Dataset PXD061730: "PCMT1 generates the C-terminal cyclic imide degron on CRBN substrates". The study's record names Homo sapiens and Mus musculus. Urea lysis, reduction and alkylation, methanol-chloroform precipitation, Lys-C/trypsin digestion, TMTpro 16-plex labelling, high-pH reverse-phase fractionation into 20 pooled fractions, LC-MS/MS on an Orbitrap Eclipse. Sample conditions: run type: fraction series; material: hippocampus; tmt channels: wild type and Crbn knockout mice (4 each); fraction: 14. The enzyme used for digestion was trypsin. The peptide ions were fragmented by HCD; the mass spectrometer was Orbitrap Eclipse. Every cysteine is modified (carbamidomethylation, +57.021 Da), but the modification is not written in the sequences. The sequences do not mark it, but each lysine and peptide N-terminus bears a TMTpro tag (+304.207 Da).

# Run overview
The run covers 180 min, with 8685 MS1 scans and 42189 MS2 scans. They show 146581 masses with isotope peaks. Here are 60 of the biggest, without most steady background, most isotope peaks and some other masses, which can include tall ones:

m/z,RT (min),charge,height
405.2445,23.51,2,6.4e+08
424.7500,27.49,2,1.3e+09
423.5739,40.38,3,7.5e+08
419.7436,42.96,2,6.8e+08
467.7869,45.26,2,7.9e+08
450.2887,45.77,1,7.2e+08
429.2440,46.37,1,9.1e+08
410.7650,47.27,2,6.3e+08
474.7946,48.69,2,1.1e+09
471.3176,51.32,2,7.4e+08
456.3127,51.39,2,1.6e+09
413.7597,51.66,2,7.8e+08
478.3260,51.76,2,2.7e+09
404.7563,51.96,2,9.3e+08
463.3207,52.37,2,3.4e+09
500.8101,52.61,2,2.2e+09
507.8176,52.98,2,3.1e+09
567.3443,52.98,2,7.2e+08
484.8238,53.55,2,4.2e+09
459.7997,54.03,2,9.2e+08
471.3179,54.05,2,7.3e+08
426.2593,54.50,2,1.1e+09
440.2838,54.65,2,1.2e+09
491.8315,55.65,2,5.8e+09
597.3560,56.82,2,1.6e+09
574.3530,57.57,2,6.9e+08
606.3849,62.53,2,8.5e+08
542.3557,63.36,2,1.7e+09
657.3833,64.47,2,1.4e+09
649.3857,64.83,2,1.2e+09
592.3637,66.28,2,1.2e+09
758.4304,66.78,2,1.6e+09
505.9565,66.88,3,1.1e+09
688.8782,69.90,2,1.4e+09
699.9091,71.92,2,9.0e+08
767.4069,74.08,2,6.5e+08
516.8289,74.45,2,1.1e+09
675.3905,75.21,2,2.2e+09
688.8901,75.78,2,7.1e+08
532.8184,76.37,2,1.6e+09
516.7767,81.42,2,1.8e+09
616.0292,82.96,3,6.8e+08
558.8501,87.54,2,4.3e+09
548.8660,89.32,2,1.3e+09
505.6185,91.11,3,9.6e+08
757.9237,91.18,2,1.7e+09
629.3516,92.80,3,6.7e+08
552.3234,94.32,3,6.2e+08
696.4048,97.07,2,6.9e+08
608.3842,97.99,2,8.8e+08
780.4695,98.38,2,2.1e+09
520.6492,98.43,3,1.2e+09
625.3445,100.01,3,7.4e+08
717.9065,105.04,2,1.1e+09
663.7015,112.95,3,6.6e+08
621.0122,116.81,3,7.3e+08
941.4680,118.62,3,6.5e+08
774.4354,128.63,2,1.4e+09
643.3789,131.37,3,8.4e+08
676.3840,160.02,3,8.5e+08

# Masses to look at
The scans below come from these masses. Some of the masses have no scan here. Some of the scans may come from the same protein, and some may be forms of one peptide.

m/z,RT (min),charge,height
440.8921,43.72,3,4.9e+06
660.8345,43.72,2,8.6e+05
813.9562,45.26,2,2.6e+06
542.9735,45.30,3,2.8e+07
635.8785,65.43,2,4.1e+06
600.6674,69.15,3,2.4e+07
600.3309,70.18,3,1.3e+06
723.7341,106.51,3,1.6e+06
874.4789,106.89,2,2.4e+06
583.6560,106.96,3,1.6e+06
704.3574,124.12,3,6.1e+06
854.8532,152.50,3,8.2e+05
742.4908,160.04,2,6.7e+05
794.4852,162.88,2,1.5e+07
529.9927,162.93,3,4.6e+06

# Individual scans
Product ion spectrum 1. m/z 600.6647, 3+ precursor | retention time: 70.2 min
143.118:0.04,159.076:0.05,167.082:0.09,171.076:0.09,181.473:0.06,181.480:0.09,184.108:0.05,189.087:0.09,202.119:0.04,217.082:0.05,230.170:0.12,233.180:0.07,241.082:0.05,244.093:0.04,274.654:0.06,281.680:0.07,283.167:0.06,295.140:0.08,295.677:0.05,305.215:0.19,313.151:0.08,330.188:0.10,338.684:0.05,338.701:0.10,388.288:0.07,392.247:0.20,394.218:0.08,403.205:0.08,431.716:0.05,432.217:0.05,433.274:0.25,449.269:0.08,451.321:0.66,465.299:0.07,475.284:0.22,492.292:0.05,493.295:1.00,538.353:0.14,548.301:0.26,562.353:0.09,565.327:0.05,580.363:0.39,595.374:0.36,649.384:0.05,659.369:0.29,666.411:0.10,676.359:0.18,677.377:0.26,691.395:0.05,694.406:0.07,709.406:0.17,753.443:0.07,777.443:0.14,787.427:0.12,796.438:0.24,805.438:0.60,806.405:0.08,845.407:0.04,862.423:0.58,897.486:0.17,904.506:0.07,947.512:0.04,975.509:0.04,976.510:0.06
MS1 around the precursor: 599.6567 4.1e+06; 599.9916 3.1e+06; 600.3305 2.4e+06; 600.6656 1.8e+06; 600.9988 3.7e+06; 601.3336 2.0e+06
Peak annotations: 451.321 y(1), 538.353 y(2), 595.374 y(3), 666.411 y(4), 753.443 y(5), 433.274 b(1), 548.301 b(2), 676.359 b(3), 862.423 b(5), 975.509 b(6), 649.384 y(4)-NH3, 947.512 a(6), 305.215 intact tag, 976.510 b(6)+i
Putative peptide: QDQEGLASAGSK with an M+1 precursor, almost certain, 99%
Protein: Family with sequence similarity 171, member A1 (Fam171a1, A2ATK9)

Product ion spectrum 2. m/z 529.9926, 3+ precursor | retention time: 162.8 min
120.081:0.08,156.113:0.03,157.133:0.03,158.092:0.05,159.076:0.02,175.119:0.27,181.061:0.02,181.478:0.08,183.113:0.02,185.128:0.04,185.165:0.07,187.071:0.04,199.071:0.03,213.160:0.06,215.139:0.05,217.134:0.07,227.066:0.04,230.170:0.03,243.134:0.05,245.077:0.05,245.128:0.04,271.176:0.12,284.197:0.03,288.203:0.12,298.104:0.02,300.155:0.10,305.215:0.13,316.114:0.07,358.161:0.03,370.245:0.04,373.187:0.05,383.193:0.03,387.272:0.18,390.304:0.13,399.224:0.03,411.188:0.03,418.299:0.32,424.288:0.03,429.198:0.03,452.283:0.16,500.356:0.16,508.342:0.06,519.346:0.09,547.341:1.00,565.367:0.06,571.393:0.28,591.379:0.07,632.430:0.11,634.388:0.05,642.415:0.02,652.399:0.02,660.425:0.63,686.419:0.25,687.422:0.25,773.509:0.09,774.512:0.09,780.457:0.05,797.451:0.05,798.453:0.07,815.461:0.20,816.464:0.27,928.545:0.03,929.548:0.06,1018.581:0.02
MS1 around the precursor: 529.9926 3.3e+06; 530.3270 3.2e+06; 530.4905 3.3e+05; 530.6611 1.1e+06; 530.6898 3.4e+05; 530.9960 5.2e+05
Peak annotations: 175.119 y(1), 288.203 y(2), 387.272 y(3), 500.356 y(4), 571.393 y(5), 686.419 y(6), 815.461 y(7), 928.545 y(8), 418.299 b(1), 547.341 b(2), 660.425 b(3), 773.509 b(4), 158.092 y(1)-NH3, 271.176 y(2)-NH3, 370.245 y(3)-NH3, 797.451 y(7)-H2O, 642.415 b(3)-H2O, 390.304 a(1), 519.346 a(2), 632.430 a(3), 157.133 int. AL-CO, 159.076 int. DA-CO, 185.128 int. AL, 185.165 int. LV-CO, 187.071 int. DA, 213.160 int. LV, 215.139 int. EL-CO, 227.066 int. ED-H2O, 243.134 int. EL, 245.077 int. ED, 284.197 int. ALV, 298.104 int. EDA-H2O, 300.155 int. DAL, 316.114 int. EDA, 358.161 int. LED, 399.224 int. DALV, 429.198 int. LEDA, 305.215 intact tag
Putative peptide: IELLEDALVLR, almost certain, 99%
Protein: Synaptosomal-associated protein 47 (Snap47, Q8R570)

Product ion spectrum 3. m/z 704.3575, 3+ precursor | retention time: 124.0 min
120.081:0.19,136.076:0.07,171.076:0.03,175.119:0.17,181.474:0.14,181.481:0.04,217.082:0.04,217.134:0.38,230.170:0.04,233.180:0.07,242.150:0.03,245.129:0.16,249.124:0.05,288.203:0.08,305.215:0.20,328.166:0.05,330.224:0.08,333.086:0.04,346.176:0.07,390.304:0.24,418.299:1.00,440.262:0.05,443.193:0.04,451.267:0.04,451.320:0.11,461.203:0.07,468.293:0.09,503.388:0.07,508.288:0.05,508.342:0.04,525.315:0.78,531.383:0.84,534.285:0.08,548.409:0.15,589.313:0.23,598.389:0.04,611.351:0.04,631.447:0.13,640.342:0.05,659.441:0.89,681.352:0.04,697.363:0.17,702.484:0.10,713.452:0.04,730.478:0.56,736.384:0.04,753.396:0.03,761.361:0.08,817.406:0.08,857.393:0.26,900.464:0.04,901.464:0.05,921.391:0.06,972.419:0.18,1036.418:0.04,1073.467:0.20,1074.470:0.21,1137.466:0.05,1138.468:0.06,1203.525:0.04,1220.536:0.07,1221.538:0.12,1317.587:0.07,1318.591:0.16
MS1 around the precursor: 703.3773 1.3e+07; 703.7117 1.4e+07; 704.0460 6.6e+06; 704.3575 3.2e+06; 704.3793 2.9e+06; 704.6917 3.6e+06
Peak annotations: 175.119 y(1), 288.203 y(2), 589.313 y(5), 761.361 y(7), 921.391 y(8), 461.203 y(8)²⁺, 1036.418 y(9), 1137.466 y(10), 418.299 b(1), 531.383 b(2), 659.441 b(3), 730.478 b(4), 468.293 y(4)-CH4SO, 525.315 y(5)-CH4SO, 640.342 y(6)-CH4SO, 697.363 y(7)-CH4SO, 857.393 y(8)-CH4SO, 972.419 y(9)-CH4SO, 1073.467 y(10)-CH4SO, 1220.536 y(11)-CH4SO, 1317.587 y(12)-CH4SO, 713.452 b(4)-NH3, 390.304 a(1), 503.388 a(2), 631.447 a(3), 702.484 a(4), 217.082 int. TD, 217.134 int. PF-CO, 242.150 int. LQ, 245.129 int. PF, 249.124 int. FT, 328.166 int. PFT-H2O, 333.086 int. DCG, 346.176 int. PFT, 120.081 immonium F, 305.215 intact tag, 1074.470 y(10)-CH4SO+i, 1138.468 y(10)+i
Putative peptide: LLQAPFTDCGDGPM(+15.99)LR, almost certain, 99%
Protein: Inositol 1,4,5-trisphosphate-gated calcium channel ITPR1 (Itpr1, P11881)

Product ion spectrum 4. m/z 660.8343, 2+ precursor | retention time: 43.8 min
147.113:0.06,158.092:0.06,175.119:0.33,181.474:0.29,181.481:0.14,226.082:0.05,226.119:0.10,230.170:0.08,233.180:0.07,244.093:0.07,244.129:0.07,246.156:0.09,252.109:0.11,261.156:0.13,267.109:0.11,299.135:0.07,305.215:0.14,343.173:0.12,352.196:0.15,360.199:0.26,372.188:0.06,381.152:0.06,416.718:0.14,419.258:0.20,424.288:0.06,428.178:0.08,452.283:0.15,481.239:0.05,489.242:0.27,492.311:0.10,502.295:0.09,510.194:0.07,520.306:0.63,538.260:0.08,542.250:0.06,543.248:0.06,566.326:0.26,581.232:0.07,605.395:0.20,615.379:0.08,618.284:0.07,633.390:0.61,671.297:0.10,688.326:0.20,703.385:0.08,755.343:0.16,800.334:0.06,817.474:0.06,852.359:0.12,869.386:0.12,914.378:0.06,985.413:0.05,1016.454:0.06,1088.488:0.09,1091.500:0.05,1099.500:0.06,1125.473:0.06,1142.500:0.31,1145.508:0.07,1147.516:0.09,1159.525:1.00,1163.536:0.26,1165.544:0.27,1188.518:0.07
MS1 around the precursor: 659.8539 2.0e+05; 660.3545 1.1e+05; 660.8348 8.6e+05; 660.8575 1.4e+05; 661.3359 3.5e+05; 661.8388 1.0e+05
Peak annotations: 175.119 y(1), 246.156 y(2), 360.199 y(3), 489.242 y(4), 618.284 y(5), 755.343 y(6), 869.386 y(7), 452.283 b(1), 566.326 b(2), 703.385 b(3), 416.718 b(4)²⁺, 481.239 b(5)²⁺, 538.260 b(6)²⁺, 158.092 y(1)-NH3, 343.173 y(3)-NH3, 852.359 y(7)-NH3, 424.288 a(1), 381.152 int. NHE, 510.194 int. NHEE, 305.215 intact tag
Putative peptide: FNHEENAR, almost certain, 99%
Protein: Sprouty-related, EVH1 domain-containing protein 1 (Spred1, Q924S8)

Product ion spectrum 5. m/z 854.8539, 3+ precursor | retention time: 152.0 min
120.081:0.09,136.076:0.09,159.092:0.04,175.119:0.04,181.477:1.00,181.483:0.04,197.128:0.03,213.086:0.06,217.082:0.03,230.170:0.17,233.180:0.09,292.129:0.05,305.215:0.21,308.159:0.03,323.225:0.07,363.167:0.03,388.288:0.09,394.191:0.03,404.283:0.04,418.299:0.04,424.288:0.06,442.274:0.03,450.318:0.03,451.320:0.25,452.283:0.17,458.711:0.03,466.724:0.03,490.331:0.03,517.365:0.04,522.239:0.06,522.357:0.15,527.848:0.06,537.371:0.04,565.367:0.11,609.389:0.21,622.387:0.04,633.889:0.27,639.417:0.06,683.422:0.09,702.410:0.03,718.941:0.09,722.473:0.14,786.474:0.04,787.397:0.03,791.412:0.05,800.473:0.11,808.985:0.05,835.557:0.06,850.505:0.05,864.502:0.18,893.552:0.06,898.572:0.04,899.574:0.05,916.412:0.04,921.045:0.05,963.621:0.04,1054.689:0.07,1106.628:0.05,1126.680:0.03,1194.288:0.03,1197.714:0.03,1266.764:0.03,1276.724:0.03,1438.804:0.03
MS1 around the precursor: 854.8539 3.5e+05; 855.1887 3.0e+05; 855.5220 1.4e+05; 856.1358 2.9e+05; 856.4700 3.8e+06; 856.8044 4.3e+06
Peak annotations: 451.320 y(1), 522.357 y(2), 609.389 y(3), 722.473 y(4), 835.557 y(5), 963.621 y(6), 1126.680 y(7), 1197.714 y(8), 452.283 b(1), 565.367 b(2), 622.387 b(3), 1054.689 b(4), 527.848 b(4)²⁺, 1266.764 b(6), 633.889 b(6)²⁺, 683.422 b(7)²⁺, 718.941 b(8)²⁺, 800.473 b(9)²⁺, 864.502 b(10)²⁺, 921.045 b(11)²⁺, 424.288 a(1), 537.371 a(2), 213.086 int. PD, 292.129 int. YQ, 363.167 int. AYQ, 490.331 int. GK, 702.410 int. GKPD, 120.081 immonium F, 136.076 immonium Y, 305.215 intact tag
Putative peptide: FIGKPDVAYQLISAK, almost certain, 99%
Protein: Synaptosomal-associated protein 47 (Snap47, Q8R570)

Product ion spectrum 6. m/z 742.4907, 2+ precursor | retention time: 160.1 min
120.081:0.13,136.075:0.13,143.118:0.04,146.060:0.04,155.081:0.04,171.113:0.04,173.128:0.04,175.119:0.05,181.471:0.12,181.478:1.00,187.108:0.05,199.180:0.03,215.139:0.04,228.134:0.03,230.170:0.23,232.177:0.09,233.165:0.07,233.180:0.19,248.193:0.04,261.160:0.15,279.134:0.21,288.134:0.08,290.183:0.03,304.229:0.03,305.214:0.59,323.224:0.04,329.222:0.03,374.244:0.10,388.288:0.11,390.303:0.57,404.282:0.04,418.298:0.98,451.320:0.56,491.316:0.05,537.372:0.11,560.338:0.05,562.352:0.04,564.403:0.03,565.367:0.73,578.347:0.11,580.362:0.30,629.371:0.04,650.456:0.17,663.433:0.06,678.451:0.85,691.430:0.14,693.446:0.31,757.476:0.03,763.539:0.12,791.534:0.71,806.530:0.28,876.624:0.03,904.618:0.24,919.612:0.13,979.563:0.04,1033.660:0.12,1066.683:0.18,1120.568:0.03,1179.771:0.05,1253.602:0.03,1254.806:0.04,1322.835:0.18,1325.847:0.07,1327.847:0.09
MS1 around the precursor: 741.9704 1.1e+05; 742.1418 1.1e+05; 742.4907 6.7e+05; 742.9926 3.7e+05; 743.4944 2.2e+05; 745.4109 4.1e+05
Peak annotations: 451.320 y(1), 580.362 y(2), 693.446 y(3), 806.530 y(4), 919.612 y(5), 1066.683 y(6), 418.298 b(1), 565.367 b(2), 678.451 b(3), 791.534 b(4), 904.618 b(5), 1033.660 b(6), 562.352 y(2)-H2O, 390.303 a(1), 537.372 a(2), 650.456 a(3), 763.539 a(4), 876.624 a(5), 233.165 int. FL-CO, 261.160 int. FL, 374.244 int. FLI, 120.081 immonium F, 305.214 intact tag
Putative peptide: IFLILEK, about even, 50%; IFLLIEK, about even, 50%
Protein: N-acylneuraminate cytidylyltransferase (Cmas, Q99KK2) (or a close relative)

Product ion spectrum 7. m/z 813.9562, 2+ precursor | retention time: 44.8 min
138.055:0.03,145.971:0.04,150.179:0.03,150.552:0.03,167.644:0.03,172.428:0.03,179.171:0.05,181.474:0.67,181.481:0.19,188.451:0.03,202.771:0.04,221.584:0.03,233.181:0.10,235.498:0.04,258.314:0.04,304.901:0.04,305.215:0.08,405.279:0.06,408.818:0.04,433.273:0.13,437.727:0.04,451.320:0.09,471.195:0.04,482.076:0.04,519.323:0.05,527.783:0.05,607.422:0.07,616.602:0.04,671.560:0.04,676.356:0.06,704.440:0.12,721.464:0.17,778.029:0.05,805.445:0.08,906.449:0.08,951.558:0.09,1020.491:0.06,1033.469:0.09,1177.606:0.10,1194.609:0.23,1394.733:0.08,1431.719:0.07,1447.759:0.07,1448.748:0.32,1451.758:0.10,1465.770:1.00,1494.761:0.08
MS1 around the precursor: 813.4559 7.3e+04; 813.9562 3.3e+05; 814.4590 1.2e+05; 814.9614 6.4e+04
Peak annotations: 451.320 y(1), 607.422 y(2), 721.464 y(3), 951.558 y(5), 433.273 b(1), 676.356 b(3), 906.449 b(5), 1020.491 b(6), 704.440 y(3)-NH3, 1177.606 y(7)-NH3, 405.279 a(1), 519.323 a(2), 805.445 parent-NH3²⁺, 305.215 intact tag
Putative peptide: QNETENRK, almost certain, 98%
Protein: Inositol 1,4,5-trisphosphate-gated calcium channel ITPR1 (Itpr1, P11881)

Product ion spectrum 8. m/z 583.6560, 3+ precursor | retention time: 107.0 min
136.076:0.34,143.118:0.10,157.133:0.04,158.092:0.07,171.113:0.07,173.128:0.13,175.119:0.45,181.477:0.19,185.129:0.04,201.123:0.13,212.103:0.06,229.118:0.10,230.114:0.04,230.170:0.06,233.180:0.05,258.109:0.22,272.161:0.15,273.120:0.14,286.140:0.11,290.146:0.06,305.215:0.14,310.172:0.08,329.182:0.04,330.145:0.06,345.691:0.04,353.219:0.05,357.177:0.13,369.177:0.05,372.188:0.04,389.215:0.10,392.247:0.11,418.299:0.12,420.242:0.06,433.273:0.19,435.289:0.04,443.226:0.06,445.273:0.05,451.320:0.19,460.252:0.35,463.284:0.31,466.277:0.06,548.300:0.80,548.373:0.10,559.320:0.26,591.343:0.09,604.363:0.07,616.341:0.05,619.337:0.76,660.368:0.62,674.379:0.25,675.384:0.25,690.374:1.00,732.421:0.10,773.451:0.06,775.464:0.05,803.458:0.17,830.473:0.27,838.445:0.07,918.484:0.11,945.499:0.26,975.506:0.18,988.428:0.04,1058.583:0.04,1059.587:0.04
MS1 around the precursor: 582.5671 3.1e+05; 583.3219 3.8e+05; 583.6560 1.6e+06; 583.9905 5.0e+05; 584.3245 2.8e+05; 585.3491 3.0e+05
Peak annotations: 175.119 y(1), 290.146 y(2), 389.215 y(3), 460.252 y(4), 559.320 y(5), 660.368 y(6), 773.451 y(7), 830.473 y(8), 945.499 y(9), 1058.583 y(10), 433.273 b(1), 548.300 b(2), 619.337 b(3), 690.374 b(4), 803.458 b(5), 918.484 b(6), 975.506 b(7), 158.092 y(1)-NH3, 273.120 y(2)-NH3, 372.188 y(3)-NH3, 443.226 y(4)-NH3, 591.343 a(3), 775.464 a(5), 143.118 int. GI-CO, 157.133 int. AL-CO, 171.113 int. GI, 173.128 int. TV-CO, 185.129 int. AL, 201.123 int. TV, 229.118 int. LD, 258.109 int. DAA, 272.161 int. GIT, 286.140 int. LDG, 357.177 int. ALDG, 305.215 intact tag, 1059.587 y(10)+i
Putative peptide: QDAALDGITVAVDR with an M+1 precursor, almost certain, 99%
Protein: Synaptosomal-associated protein 47 (Snap47, Q8R570)

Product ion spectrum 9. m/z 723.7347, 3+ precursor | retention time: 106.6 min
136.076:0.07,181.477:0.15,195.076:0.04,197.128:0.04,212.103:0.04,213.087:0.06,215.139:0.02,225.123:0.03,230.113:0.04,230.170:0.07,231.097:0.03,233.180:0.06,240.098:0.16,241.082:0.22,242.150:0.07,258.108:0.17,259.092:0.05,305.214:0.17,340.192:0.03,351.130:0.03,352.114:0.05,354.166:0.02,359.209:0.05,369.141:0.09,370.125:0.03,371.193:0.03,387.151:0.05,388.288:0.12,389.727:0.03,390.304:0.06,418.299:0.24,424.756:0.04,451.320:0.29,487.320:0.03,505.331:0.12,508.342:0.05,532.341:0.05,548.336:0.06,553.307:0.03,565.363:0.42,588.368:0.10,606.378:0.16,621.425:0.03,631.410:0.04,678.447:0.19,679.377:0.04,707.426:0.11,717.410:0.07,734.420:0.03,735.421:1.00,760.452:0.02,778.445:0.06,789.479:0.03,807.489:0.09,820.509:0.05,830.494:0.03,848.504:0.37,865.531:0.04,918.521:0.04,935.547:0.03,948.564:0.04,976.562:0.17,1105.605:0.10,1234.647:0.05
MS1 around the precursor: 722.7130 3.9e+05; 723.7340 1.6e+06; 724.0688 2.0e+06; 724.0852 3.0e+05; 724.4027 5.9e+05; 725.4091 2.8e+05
Peak annotations: 451.320 y(1), 565.363 y(2), 678.447 y(3), 807.489 y(4), 935.547 y(5), 418.299 b(1), 505.331 b(2), 606.378 b(3), 735.421 b(4), 848.504 b(5), 976.562 b(6), 1105.605 b(7), 1234.647 b(8), 548.336 y(2)-NH3, 789.479 y(4)-H2O, 918.521 y(5)-NH3, 487.320 b(2)-H2O, 588.368 b(3)-H2O, 717.410 b(4)-H2O, 830.494 b(5)-H2O, 390.304 a(1), 707.426 a(4), 820.509 a(5), 948.564 a(6), 213.087 int. TE-H2O, 230.113 int. QE-CO, 231.097 int. TE, 240.098 int. QE-H2O, 241.082 int. EE-H2O, 242.150 int. LQ, 258.108 int. QE, 259.092 int. EE, 369.141 int. QEE-H2O, 371.193 int. ELQ, 387.151 int. QEE, 305.214 intact tag
Putative peptide: LSTELQEEQELNK, almost certain, 99%
Protein: BRCA1-associated protein (Brap, Q99MP8)

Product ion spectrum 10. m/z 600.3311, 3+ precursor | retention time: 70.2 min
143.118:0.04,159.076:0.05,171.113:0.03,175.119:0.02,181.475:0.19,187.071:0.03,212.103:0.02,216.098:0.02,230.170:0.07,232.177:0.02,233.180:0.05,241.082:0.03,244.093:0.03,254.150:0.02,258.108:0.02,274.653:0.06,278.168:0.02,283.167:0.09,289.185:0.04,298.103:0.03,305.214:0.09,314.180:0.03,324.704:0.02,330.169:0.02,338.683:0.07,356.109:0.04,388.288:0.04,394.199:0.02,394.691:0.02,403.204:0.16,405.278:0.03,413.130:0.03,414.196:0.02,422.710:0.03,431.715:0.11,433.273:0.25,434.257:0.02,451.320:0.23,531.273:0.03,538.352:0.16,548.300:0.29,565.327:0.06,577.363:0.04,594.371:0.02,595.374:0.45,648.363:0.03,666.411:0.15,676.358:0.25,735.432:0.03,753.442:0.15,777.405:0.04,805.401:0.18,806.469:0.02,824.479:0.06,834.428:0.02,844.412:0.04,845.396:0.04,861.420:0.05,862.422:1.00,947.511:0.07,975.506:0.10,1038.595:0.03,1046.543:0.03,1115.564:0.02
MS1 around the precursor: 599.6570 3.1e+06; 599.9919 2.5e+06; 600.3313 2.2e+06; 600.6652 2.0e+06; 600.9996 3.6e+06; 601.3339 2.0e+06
Peak annotations: 451.320 y(1), 538.352 y(2), 595.374 y(3), 666.411 y(4), 753.442 y(5), 824.479 y(6), 433.273 b(1), 548.300 b(2), 676.358 b(3), 805.401 b(4), 862.422 b(5), 975.506 b(6), 1046.543 b(7), 577.363 y(3)-H2O, 289.185 y(3)-H2O²⁺, 324.704 y(4)-H2O²⁺, 735.432 y(5)-H2O, 806.469 y(6)-H2O, 531.273 b(2)-NH3, 844.412 b(5)-H2O, 845.396 b(5)-NH3, 1115.564 b(8)-H2O, 405.278 a(1), 648.363 a(3), 777.405 a(4), 834.428 a(5), 947.511 a(6), 143.118 int. GL-CO, 159.076 int. AS, 171.113 int. GL, 187.071 int. EG, 216.098 int. SAG, 244.093 int. DQ, 258.108 int. QE, 305.214 intact tag
Putative peptide: QDQEGLASAGSK, almost certain, 99%
Protein: Family with sequence similarity 171, member A1 (Fam171a1, A2ATK9)

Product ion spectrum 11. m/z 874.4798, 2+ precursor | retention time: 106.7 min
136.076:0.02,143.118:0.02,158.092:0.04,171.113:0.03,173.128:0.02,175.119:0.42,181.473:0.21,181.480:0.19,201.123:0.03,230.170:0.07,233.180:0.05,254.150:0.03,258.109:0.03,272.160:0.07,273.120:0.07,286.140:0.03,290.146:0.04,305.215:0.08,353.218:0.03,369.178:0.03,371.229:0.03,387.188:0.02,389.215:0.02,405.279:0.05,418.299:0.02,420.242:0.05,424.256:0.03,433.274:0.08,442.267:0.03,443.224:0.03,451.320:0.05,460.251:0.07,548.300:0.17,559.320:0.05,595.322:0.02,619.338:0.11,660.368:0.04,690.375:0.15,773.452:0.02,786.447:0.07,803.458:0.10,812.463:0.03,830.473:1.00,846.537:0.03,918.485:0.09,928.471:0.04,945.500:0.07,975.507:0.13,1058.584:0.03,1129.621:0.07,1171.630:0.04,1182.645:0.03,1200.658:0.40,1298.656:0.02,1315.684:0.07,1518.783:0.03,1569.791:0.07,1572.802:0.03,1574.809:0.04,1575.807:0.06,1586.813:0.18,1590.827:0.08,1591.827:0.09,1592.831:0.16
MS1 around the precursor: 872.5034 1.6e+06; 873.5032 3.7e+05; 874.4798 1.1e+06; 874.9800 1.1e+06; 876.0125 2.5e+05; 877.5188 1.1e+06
Peak annotations: 175.119 y(1), 290.146 y(2), 389.215 y(3), 460.251 y(4), 559.320 y(5), 660.368 y(6), 773.452 y(7), 830.473 y(8), 945.500 y(9), 1058.584 y(10), 1129.621 y(11), 1200.658 y(12), 1315.684 y(13), 433.274 b(1), 548.300 b(2), 619.338 b(3), 690.375 b(4), 803.458 b(5), 918.485 b(6), 975.507 b(7), 158.092 y(1)-NH3, 273.120 y(2)-NH3, 443.224 y(4)-NH3, 812.463 y(8)-H2O, 928.471 y(9)-NH3, 1182.645 y(12)-H2O, 1298.656 y(13)-NH3, 1171.630 b(9)-H2O, 405.279 a(1), 143.118 int. GI-CO, 171.113 int. GI, 173.128 int. TV-CO, 201.123 int. TV, 254.150 int. GIT-H2O, 258.109 int. DAA, 272.160 int. GIT, 286.140 int. LDG, 371.229 int. GITV, 387.188 int. DGIT, 305.215 intact tag
Putative peptide: QDAALDGITVAVDR, almost certain, 99%
Protein: Synaptosomal-associated protein 47 (Snap47, Q8R570)

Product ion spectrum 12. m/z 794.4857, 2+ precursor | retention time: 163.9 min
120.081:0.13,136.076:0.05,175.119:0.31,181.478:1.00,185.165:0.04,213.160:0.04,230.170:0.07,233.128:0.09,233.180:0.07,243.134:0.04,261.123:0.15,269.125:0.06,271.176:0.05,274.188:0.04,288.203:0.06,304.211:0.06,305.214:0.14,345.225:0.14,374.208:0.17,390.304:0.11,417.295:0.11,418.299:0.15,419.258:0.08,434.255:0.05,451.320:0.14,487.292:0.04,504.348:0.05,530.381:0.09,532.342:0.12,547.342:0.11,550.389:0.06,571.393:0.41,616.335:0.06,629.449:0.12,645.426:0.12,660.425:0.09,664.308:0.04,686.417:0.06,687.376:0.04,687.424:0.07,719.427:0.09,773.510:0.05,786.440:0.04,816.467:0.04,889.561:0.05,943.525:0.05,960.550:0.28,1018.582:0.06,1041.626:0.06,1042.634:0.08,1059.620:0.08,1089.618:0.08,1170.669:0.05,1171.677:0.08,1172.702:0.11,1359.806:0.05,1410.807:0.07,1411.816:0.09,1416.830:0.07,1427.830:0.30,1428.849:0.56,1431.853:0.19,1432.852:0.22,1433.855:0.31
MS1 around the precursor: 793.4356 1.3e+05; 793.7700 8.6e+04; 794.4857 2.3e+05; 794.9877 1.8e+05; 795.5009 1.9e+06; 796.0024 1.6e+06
Same neutral mass as scan 2, at another charge. Shared peaks include that scan's b(1), b(2), b(3), b(4), y(1), y(2), y(5) and y(6).
Peak annotations: 175.119 y(1), 288.203 y(2), 571.393 y(5), 686.417 y(6), 1041.626 y(9), 1170.669 y(10), 418.299 b(1), 547.342 b(2), 660.425 b(3), 773.510 b(4), 271.176 y(2)-NH3, 390.304 a(1), 305.214 intact tag
Putative peptide: IELLEDALVLR, almost certain, 99%
Protein: Synaptosomal-associated protein 47 (Snap47, Q8R570)

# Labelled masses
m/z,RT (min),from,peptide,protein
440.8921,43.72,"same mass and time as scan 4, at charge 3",FNHEENAR,Spred1
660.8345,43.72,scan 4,FNHEENAR,Spred1
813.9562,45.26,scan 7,QNETENRK,Itpr1
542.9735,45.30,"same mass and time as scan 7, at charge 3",QNETENRK,Itpr1
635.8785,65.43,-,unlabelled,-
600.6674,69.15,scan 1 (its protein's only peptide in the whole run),QDQEGLASAGSK with an M+1 precursor,Fam171a1 (rests on one peptide)
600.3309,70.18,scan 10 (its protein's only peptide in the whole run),QDQEGLASAGSK,Fam171a1 (rests on one peptide)
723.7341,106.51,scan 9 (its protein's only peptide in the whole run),LSTELQEEQELNK,Brap (rests on one peptide)
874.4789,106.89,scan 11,QDAALDGITVAVDR,Snap47
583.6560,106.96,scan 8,QDAALDGITVAVDR with an M+1 precursor,Snap47
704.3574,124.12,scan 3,LLQAPFTDCGDGPM(+15.99)LR,Itpr1
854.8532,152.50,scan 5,FIGKPDVAYQLISAK,Snap47
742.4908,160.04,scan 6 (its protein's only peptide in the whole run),IFLILEK (I or L uncertain),Cmas (or a close relative) (rests on one peptide)
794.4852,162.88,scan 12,IELLEDALVLR,Snap47
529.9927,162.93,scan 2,IELLEDALVLR,Snap47

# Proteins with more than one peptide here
- Scans 2, 5, 8, 11 and 12: 3 peptides of Synaptosomal-associated protein 47 (Snap47, Q8R570). These scans cover residues 271-285, 301-311 and 384-397 of its 413 residues.
- Scans 3 and 7: 2 peptides of Inositol 1,4,5-trisphosphate-gated calcium channel ITPR1 (Itpr1, P11881). These scans cover residues 102-109 and 522-537 of its 2749 residues.